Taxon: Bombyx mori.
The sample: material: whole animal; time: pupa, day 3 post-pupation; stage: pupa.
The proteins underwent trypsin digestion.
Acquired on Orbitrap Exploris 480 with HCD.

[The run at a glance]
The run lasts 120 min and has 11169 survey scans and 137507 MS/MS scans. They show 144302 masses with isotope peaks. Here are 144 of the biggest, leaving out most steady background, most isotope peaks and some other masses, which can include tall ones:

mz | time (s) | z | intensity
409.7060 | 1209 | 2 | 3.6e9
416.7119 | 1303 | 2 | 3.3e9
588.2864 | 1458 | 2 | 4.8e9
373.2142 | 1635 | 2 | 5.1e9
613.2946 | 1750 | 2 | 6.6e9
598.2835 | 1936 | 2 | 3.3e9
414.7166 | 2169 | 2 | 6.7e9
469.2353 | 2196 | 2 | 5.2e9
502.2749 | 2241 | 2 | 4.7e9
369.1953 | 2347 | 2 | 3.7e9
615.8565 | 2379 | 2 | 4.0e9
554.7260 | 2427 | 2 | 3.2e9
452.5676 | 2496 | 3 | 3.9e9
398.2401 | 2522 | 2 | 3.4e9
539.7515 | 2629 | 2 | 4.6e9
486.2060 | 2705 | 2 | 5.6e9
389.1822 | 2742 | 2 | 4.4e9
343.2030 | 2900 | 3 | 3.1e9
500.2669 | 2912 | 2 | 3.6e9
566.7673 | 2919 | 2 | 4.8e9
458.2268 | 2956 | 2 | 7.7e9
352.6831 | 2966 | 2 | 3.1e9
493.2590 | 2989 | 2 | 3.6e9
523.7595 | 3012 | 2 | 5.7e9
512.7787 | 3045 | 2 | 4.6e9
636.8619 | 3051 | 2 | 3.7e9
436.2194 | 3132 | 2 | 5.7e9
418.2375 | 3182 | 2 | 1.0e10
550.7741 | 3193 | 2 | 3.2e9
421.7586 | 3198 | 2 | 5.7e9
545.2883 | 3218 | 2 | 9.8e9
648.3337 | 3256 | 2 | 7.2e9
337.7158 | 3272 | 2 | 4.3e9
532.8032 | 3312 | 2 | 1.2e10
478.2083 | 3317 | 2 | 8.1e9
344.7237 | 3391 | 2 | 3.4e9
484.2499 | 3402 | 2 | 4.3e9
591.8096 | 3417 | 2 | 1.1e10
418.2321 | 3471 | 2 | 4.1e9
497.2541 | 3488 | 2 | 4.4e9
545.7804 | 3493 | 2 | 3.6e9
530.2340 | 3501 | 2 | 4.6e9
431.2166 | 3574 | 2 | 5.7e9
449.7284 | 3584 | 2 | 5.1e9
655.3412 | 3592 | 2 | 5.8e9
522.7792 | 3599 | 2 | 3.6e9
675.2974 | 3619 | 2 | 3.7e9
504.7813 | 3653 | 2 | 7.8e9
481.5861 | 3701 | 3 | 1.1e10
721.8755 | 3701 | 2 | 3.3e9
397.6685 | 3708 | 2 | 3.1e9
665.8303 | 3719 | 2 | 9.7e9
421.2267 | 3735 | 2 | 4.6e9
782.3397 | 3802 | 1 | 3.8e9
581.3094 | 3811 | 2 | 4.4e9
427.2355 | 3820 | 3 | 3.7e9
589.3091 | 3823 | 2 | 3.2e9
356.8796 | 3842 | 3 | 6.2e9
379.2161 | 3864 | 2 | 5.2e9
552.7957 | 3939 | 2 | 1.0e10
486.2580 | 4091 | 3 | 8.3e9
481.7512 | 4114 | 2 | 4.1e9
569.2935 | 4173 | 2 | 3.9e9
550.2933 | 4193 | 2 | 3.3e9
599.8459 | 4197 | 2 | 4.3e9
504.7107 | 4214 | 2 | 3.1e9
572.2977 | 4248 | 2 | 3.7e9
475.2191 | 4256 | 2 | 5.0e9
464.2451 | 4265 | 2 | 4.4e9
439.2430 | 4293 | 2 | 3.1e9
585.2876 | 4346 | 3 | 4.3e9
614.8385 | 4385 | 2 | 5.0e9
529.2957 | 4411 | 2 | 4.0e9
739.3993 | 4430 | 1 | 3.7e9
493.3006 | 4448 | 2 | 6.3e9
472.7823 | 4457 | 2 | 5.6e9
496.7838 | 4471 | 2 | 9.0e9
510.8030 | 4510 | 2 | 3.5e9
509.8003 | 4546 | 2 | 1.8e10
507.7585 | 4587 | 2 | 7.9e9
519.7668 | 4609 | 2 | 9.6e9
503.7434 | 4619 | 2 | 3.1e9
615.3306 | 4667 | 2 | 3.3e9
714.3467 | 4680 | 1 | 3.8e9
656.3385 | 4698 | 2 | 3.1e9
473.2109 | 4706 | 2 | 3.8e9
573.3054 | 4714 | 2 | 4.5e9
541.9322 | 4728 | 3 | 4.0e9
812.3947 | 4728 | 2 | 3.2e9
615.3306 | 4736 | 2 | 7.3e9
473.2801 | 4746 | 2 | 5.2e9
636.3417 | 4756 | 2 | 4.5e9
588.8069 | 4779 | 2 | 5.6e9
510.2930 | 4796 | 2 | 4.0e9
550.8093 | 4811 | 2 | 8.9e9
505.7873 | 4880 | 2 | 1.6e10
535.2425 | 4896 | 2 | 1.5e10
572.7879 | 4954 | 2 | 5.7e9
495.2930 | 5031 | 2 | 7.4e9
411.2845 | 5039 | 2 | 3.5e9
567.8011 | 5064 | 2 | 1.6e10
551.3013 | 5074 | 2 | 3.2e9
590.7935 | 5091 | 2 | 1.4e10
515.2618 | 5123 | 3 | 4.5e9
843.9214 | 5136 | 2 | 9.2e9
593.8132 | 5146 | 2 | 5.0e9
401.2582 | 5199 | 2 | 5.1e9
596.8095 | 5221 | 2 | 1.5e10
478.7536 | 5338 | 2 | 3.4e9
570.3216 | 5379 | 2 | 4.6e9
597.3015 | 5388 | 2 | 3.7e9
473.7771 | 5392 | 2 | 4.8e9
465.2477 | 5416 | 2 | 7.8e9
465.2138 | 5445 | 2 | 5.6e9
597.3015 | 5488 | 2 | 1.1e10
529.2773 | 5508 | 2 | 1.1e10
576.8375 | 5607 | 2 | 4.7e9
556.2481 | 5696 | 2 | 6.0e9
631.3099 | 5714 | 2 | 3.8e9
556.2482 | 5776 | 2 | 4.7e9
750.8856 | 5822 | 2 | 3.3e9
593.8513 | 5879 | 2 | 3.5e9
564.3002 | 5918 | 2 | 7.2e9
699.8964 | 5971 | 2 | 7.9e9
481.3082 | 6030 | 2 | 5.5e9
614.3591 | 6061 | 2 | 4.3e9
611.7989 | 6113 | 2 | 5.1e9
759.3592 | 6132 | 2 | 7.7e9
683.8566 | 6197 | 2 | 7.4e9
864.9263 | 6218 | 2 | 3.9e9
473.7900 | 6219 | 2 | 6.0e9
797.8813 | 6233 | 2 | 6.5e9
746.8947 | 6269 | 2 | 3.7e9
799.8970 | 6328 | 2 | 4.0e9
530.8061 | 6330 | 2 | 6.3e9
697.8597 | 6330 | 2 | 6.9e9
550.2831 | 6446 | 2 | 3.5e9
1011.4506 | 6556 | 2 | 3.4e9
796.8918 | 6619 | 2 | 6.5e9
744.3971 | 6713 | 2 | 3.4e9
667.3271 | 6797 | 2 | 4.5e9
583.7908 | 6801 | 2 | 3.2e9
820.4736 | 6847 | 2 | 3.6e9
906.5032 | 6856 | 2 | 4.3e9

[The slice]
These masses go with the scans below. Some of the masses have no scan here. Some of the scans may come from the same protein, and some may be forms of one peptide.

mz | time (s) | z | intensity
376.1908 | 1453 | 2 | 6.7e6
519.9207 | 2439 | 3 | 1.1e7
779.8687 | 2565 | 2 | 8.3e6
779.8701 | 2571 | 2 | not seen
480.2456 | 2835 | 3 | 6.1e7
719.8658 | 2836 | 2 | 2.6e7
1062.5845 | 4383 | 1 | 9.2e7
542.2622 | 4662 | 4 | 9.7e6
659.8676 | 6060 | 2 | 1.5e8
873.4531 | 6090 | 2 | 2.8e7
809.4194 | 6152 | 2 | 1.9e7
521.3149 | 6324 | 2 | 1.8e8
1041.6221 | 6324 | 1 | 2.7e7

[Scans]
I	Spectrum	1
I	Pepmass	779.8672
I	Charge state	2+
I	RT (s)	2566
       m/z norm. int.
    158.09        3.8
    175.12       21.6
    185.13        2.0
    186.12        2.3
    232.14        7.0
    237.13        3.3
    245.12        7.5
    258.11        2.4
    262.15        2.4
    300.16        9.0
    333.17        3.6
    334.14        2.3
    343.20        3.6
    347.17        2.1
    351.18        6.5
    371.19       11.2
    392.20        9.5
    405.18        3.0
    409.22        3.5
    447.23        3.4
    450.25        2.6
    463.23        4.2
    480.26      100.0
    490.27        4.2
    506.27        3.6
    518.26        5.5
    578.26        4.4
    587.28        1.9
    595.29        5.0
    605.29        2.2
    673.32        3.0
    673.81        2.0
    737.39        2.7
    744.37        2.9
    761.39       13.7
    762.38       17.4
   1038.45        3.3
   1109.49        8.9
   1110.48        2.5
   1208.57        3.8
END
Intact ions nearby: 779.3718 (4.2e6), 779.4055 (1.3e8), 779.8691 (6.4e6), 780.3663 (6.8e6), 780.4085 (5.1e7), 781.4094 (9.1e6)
Interpretation: NVHVATTITC[+57.0215]DN[+0.9840]GR - 0.98
From: Cadherin domain-containing protein (A0A8R2R963)
Peaks accounted for: 175.12 is y1 | 232.14 is y2 | 347.17 is y3 | 1038.45 is y9 | 1109.49 is y10 | 1208.57 is y11 | 673.32 is y12 2+ | 351.18 is b3 | 450.25 is b4 | 158.09 is y1-NH3 | 333.17 is b3-H2O | 186.12 is a2 | 409.22 is HVAT internal

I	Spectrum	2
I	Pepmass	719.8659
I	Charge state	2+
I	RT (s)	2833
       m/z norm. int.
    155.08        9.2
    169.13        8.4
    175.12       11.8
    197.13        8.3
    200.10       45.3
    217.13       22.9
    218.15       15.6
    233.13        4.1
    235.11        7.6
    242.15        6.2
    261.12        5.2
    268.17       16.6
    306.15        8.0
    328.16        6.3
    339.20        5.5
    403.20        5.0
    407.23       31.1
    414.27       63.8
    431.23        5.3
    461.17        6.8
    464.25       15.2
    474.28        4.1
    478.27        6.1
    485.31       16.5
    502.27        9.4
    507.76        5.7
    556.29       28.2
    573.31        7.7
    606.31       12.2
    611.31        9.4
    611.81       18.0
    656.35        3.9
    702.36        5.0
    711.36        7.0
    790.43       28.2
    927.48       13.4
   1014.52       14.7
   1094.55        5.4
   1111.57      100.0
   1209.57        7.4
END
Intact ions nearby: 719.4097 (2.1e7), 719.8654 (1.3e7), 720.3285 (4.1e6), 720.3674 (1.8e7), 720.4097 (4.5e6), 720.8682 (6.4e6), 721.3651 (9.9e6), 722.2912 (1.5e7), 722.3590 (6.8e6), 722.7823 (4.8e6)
Interpretation: GAAQPSHALSC[+57.0215]LAR - 0.99
From: Cadherin domain-containing protein (A0A8R2R963)
Peaks accounted for: 175.12 is y1 | 606.31 is y5 | 790.43 is y7 | 927.48 is y8 | 464.25 is y8 2+ | 1014.52 is y9 | 507.76 is y9 2+ | 1111.57 is y10 | 556.29 is y10 2+ | 200.10 is b3 | 328.16 is b4 | 702.36 is y6-NH3 | 1094.55 is y10-NH3 | 611.31 is y11-H2O 2+ | 611.81 is y11-NH3 2+ | 711.36 is precursor-NH3 2+

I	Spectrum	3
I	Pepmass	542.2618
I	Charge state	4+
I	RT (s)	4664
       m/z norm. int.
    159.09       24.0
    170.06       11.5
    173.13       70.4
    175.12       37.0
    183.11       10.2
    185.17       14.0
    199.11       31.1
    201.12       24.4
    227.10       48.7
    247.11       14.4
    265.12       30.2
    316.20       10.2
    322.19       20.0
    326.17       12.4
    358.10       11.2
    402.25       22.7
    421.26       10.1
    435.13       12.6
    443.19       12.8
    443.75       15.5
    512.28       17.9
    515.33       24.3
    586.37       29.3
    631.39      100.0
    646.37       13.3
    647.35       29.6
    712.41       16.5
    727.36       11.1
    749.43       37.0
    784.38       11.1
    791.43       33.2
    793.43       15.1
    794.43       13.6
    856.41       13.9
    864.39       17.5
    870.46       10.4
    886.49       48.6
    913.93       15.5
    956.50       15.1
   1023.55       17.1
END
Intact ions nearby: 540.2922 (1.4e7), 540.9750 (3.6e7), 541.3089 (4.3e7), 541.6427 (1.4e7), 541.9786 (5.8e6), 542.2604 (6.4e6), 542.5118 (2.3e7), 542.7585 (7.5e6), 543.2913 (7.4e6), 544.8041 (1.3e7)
Interpretation: IPEVC[+57.0215]DNEWHHYALNIR - 0.99
From: Cadherin domain-containing protein (A0A8R2R963)
Peaks accounted for: 175.12 is y1 | 402.25 is y3 | 515.33 is y4 | 586.37 is y5 | 749.43 is y6 | 886.49 is y7 | 443.75 is y7 2+ | 1023.55 is y8 | 512.28 is y8 2+ | 784.38 is y12 2+ | 864.39 is y13 2+ | 913.93 is y14 2+ | 326.17 is PEV internal | 159.09 is Imm-W

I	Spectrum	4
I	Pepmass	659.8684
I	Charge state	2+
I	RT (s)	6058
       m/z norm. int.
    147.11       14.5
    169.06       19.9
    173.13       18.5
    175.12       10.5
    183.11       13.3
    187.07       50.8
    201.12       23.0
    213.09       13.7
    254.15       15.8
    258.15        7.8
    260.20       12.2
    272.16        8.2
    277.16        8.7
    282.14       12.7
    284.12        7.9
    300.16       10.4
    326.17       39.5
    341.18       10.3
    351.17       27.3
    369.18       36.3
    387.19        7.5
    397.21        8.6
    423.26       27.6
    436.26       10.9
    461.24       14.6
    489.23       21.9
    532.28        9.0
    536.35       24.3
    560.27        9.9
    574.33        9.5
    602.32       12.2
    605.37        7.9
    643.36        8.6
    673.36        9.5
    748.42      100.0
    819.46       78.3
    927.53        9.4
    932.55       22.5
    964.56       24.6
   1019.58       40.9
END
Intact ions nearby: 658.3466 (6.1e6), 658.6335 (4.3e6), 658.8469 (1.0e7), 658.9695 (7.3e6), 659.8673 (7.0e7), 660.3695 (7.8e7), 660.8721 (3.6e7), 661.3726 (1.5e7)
Interpretation: EGLSLAPDLYLK - 0.99
From: Cadherin domain-containing protein (A0A8R2R963)
Peaks accounted for: 147.11 is y1 | 260.20 is y2 | 423.26 is y3 | 536.35 is y4 | 748.42 is y6 | 819.46 is y7 | 932.55 is y8 | 1019.58 is y9 | 187.07 is b2 | 300.16 is b3 | 387.19 is b4 | 169.06 is b2-H2O | 282.14 is b3-H2O | 369.18 is b4-H2O | 272.16 is a3 | 173.13 is LS-CO internal | 183.11 is LS-H2O internal | 201.12 is LS internal | 213.09 is PD internal | 258.15 is GLS internal | 277.16 is LY internal | 284.12 is APD internal | 326.17 is PDL internal | 397.21 is LAPD internal | 489.23 is PDLY internal | 602.32 is PDLYL internal

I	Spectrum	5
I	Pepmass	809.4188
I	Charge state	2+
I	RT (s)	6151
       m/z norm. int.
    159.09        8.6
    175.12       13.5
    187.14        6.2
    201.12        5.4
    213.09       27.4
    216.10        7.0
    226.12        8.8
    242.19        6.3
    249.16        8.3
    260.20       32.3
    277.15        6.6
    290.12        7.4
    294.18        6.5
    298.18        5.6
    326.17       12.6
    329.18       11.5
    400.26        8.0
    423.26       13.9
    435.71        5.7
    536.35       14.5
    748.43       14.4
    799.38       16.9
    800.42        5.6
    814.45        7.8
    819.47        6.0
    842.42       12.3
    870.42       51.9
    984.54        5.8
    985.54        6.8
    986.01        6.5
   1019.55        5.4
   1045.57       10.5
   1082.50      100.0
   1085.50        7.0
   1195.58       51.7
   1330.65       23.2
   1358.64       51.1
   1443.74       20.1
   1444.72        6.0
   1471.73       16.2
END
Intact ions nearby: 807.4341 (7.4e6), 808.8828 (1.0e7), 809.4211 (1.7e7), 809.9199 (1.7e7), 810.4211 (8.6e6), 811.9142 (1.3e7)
Interpretation: C[+39.9949]REGLSLAPDLYLK - 0.35
From: Cadherin domain-containing protein (A0A8R2R963), if the peptide is right
Peaks accounted for: 260.20 is y2 | 423.26 is y3 | 536.35 is y4 | 748.43 is y6 | 819.47 is y7 | 799.38 is b7 | 870.42 is b8 | 435.71 is b8 2+ | 1082.50 is b10 | 1195.58 is b11 | 1358.64 is b12 | 1471.73 is b13 | 242.19 is y2-H2O | 842.42 is a8 | 1330.65 is a12 | 1443.74 is a13 | 800.42 is precursor-H2O 2+ | 201.12 is LS internal | 213.09 is PD internal | 249.16 is LY-CO internal | 277.15 is LY internal | 326.17 is PDL internal

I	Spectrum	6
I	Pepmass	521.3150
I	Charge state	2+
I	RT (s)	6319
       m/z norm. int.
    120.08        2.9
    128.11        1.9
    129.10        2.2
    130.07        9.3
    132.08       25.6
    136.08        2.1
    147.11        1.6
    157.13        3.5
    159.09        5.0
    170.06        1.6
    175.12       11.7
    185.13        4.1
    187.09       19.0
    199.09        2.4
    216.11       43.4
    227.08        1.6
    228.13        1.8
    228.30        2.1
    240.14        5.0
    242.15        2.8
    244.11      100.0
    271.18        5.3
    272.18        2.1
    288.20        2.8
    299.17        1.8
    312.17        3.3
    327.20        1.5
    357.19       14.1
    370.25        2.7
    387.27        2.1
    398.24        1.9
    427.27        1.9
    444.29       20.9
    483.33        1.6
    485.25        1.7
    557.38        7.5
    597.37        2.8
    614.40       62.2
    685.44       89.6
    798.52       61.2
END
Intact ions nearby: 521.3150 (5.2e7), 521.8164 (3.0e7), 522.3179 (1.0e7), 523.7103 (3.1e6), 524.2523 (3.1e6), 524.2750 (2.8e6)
Interpretation: GWLAGLGVLR - 0.99
From: Cadherin domain-containing protein (A0A8R2R963)
Peaks accounted for: 175.12 is y1 | 288.20 is y2 | 387.27 is y3 | 444.29 is y4 | 557.38 is y5 | 614.40 is y6 | 685.44 is y7 | 798.52 is y8 | 244.11 is b2 | 357.19 is b3 | 485.25 is b5 | 271.18 is y2-NH3 | 370.25 is y3-NH3 | 427.27 is y4-NH3 | 597.37 is y6-NH3 | 216.11 is a2 | 157.13 is LA-CO internal | 185.13 is LA internal | 228.13 is GLG internal | 242.15 is LAG internal | 299.17 is AGLG internal | 159.09 is Imm-W

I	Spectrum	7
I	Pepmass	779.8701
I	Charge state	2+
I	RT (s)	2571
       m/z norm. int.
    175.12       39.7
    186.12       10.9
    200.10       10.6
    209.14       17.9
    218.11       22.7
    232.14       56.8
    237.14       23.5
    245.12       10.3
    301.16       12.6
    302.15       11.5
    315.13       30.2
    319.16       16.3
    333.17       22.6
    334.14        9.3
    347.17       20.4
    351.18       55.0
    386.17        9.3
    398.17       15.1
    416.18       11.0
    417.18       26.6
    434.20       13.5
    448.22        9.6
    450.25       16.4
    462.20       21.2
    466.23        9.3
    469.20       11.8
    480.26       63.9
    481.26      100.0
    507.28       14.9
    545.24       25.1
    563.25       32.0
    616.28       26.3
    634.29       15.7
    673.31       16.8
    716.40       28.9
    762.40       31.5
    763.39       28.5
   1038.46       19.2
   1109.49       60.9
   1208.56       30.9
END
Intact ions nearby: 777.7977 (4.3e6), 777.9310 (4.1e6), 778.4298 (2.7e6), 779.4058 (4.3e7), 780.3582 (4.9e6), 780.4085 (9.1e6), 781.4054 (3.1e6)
The same precursor as scan 1 and at about the same time. The peaks in common include scan 1's b4, y1, y2, y3, y9, y10, y11 and y12 2+.
Interpretation: NVHVATTITC[+57.0215]DN[+0.9840]GR - 0.99
From: Cadherin domain-containing protein (A0A8R2R963)
Peaks accounted for: 175.12 is y1 | 232.14 is y2 | 347.17 is y3 | 462.20 is y4 | 469.20 is y8 2+ | 1038.46 is y9 | 1109.49 is y10 | 1208.56 is y11 | 673.31 is y12 2+ | 351.18 is b3 | 450.25 is b4 | 333.17 is b3-H2O | 186.12 is a2

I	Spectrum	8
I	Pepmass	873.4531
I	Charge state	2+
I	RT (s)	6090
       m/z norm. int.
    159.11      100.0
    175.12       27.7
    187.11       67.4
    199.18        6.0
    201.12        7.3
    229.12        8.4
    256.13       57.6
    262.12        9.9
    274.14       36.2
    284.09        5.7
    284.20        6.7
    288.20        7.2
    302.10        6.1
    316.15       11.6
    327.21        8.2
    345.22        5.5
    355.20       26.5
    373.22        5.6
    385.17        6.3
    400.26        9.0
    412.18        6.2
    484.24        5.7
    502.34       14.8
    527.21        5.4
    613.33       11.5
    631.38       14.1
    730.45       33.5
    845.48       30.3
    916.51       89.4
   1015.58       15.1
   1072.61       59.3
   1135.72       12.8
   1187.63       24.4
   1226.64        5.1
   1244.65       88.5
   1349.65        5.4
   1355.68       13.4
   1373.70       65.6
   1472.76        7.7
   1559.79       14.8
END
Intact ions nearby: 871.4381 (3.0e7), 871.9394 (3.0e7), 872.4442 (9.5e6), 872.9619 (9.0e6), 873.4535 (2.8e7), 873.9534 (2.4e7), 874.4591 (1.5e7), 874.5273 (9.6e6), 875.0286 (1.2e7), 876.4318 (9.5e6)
Interpretation: SVSVEGDGVADVETLLR - 0.99
From: Cadherin domain-containing protein (A0A8R2R963)
Peaks accounted for: 175.12 is y1 | 288.20 is y2 | 502.34 is y4 | 631.38 is y5 | 730.45 is y6 | 845.48 is y7 | 916.51 is y8 | 1015.58 is y9 | 1072.61 is y10 | 1187.63 is y11 | 1244.65 is y12 | 1373.70 is y13 | 1472.76 is y14 | 1559.79 is y15 | 187.11 is b2 | 274.14 is b3 | 1226.64 is y12-H2O | 1355.68 is y13-H2O | 256.13 is b3-H2O | 355.20 is b4-H2O | 484.24 is b5-H2O | 159.11 is a2 | 201.12 is VE-CO internal | 229.12 is VE internal | 284.09 is EGD-H2O internal | 302.10 is EGD internal | 316.15 is SVE internal

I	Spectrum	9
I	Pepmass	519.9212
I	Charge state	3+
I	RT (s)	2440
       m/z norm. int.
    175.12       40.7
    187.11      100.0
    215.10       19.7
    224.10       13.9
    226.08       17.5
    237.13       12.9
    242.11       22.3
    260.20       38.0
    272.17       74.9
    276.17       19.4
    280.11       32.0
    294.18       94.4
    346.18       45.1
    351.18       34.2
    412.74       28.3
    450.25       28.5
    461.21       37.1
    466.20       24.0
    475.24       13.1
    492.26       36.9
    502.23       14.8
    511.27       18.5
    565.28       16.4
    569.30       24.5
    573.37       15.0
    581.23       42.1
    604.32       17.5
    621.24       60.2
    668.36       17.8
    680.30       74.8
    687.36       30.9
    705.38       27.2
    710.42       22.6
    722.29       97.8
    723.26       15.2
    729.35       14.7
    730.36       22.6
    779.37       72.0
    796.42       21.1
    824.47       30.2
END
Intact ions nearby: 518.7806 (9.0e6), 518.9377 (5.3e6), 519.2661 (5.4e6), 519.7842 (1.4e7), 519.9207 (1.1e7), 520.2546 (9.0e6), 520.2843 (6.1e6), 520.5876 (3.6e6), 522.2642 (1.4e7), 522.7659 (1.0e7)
Relative to scan 1, the neutral mass is about 0.98 Da lighter. The peaks in common include scan 1's b3, b4 and y1. Shifted by that mass: scan 1's y3 to 346.18.
Interpretation: NVHVATTITC[+57.0215]DNGR - 0.99
From: Cadherin domain-containing protein (A0A8R2R963)
Peaks accounted for: 175.12 is y1 | 346.18 is y3 | 461.21 is y4 | 621.24 is y5 | 722.29 is y6 | 351.18 is b3 | 450.25 is b4 | 604.32 is b6-H2O
Probably co-isolated: DVNHDVVLK, charge 2, m/z 519.79; its peaks: 215.10 is b2 | 260.20 is y2 | 573.37 is y5 | 581.23 is b5 | 680.30 is b6 | 710.42 is y6 | 779.37 is b7 | 824.47 is y7

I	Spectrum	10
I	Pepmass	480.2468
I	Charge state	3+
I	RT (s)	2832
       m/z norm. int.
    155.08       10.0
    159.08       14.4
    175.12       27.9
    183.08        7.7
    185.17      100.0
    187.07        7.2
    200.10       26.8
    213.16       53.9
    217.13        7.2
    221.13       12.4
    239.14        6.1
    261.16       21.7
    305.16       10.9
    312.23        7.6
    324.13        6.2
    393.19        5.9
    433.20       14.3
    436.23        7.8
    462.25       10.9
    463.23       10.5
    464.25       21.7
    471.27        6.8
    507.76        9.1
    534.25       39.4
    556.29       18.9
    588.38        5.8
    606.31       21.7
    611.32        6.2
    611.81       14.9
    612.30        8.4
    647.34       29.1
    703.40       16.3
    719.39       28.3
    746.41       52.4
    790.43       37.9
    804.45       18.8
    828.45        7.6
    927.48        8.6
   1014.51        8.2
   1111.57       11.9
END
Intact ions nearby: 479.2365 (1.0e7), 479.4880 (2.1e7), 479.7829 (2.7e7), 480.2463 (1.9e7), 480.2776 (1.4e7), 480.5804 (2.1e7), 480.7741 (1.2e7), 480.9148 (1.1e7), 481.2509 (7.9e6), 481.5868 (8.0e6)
Same neutral mass as scan 2, in a different charge state and at about the same time. Recurring here: scan 2's y5, y7, y8, y8 2+, y9, y9 2+, y10 and y10 2+.
Interpretation: GAAQPSHALSC[+57.0215]LAR - 0.99
From: Cadherin domain-containing protein (A0A8R2R963)
Peaks accounted for: 175.12 is y1 | 606.31 is y5 | 719.39 is y6 | 790.43 is y7 | 927.48 is y8 | 464.25 is y8 2+ | 1014.51 is y9 | 507.76 is y9 2+ | 1111.57 is y10 | 556.29 is y10 2+ | 200.10 is b3 | 611.32 is y11-H2O 2+ | 611.81 is y11-NH3 2+ | 393.19 is PSHA internal
Probably co-isolated: VIVITGDNK, charge 2, m/z 479.78; its peaks: 213.16 is b2 | 261.16 is y2 | 312.23 is b3 | 433.20 is y4 | 534.25 is y5 | 647.34 is y6 | 746.41 is y7

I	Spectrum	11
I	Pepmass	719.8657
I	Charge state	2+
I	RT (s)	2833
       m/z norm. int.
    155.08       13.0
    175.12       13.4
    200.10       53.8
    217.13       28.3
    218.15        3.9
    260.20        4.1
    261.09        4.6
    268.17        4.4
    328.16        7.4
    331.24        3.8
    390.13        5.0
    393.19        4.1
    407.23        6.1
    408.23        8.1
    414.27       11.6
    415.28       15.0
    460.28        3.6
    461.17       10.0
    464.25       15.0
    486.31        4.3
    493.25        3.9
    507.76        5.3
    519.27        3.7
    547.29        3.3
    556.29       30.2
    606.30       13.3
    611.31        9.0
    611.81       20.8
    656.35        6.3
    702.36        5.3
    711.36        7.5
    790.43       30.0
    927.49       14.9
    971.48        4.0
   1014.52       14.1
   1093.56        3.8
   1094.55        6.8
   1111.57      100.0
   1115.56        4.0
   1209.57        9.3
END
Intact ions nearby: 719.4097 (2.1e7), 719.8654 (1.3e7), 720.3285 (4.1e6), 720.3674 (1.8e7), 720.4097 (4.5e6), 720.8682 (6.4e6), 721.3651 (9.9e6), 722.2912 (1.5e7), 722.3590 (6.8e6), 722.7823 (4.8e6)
Same precursor as scan 2 and at about the same time. Recurring here: scan 2's y5, y7, y8, y8 2+, y9, y9 2+, y10 and y10 2+.
Interpretation: GAAQPSHALSC[+57.0215]LAR - 0.99
From: Cadherin domain-containing protein (A0A8R2R963)
Peaks accounted for: 175.12 is y1 | 519.27 is y4 | 606.30 is y5 | 790.43 is y7 | 927.49 is y8 | 464.25 is y8 2+ | 1014.52 is y9 | 507.76 is y9 2+ | 1111.57 is y10 | 556.29 is y10 2+ | 200.10 is b3 | 328.16 is b4 | 702.36 is y6-NH3 | 1093.56 is y10-H2O | 1094.55 is y10-NH3 | 547.29 is y10-H2O 2+ | 611.31 is y11-H2O 2+ | 611.81 is y11-NH3 2+ | 711.36 is precursor-NH3 2+ | 393.19 is PSHA internal

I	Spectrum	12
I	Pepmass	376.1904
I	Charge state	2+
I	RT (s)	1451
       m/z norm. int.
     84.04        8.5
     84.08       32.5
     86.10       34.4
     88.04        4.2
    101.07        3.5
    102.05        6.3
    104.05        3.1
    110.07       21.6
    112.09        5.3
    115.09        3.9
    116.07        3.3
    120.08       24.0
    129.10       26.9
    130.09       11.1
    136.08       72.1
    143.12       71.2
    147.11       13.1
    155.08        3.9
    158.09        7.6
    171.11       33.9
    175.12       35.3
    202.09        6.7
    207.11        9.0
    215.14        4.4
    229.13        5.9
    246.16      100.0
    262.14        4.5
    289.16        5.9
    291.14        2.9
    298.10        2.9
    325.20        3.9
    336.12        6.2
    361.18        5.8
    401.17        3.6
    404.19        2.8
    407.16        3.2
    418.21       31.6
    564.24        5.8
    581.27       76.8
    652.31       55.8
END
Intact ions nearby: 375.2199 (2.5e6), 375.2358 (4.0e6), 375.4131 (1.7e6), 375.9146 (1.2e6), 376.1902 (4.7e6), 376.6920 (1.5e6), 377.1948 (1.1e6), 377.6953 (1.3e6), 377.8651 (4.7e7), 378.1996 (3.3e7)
Interpretation: VAYGDAR - 0.99
From: Cadherin domain-containing protein (A0A8R2R963)
Peaks accounted for: 175.12 is y1 | 246.16 is y2 | 361.18 is y3 | 418.21 is y4 | 581.27 is y5 | 291.14 is y5 2+ | 652.31 is y6 | 171.11 is b2 | 158.09 is y1-NH3 | 229.13 is y2-NH3 | 564.24 is y5-NH3 | 143.12 is a2 | 336.12 is YGD internal | 407.16 is AYGD internal | 88.04 is Imm-D | 112.09 is Imm-R-NH3 | 136.08 is Imm-Y

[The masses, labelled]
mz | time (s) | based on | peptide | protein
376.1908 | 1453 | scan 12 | VAYGDAR | Cadherin domain-containing protein (A0A8R2R963)
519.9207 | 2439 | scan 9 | NVHVATTITC[+57.0215]DNGR | Cadherin domain-containing protein (A0A8R2R963)
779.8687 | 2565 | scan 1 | NVHVATTITC[+57.0215]DN[+0.9840]GR | Cadherin domain-containing protein (A0A8R2R963)
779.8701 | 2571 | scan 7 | NVHVATTITC[+57.0215]DN[+0.9840]GR | Cadherin domain-containing protein (A0A8R2R963)
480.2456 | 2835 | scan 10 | GAAQPSHALSC[+57.0215]LAR | Cadherin domain-containing protein (A0A8R2R963)
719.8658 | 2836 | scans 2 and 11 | GAAQPSHALSC[+57.0215]LAR | Cadherin domain-containing protein (A0A8R2R963)
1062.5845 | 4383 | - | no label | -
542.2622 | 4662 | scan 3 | IPEVC[+57.0215]DNEWHHYALNIR | Cadherin domain-containing protein (A0A8R2R963)
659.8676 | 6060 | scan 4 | EGLSLAPDLYLK | Cadherin domain-containing protein (A0A8R2R963)
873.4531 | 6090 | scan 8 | SVSVEGDGVADVETLLR | Cadherin domain-containing protein (A0A8R2R963)
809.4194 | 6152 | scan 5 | C[+39.9949]REGLSLAPDLYLK (only a guess) | Cadherin domain-containing protein (A0A8R2R963), if the peptide is right
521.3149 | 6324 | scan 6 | GWLAGLGVLR | Cadherin domain-containing protein (A0A8R2R963)
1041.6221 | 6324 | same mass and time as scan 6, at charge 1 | GWLAGLGVLR | Cadherin domain-containing protein (A0A8R2R963)

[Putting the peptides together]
- Scans 1, 2, 3, 4, 6, 7, 8, 9, 10, 11 and 12: 7 peptides of Cadherin domain-containing protein (A0A8R2R963). These scans cover residues 437-453, 511-534, 537-565, 567-573 and 582-595 of its 953 residues. Scan 5 may belong here too.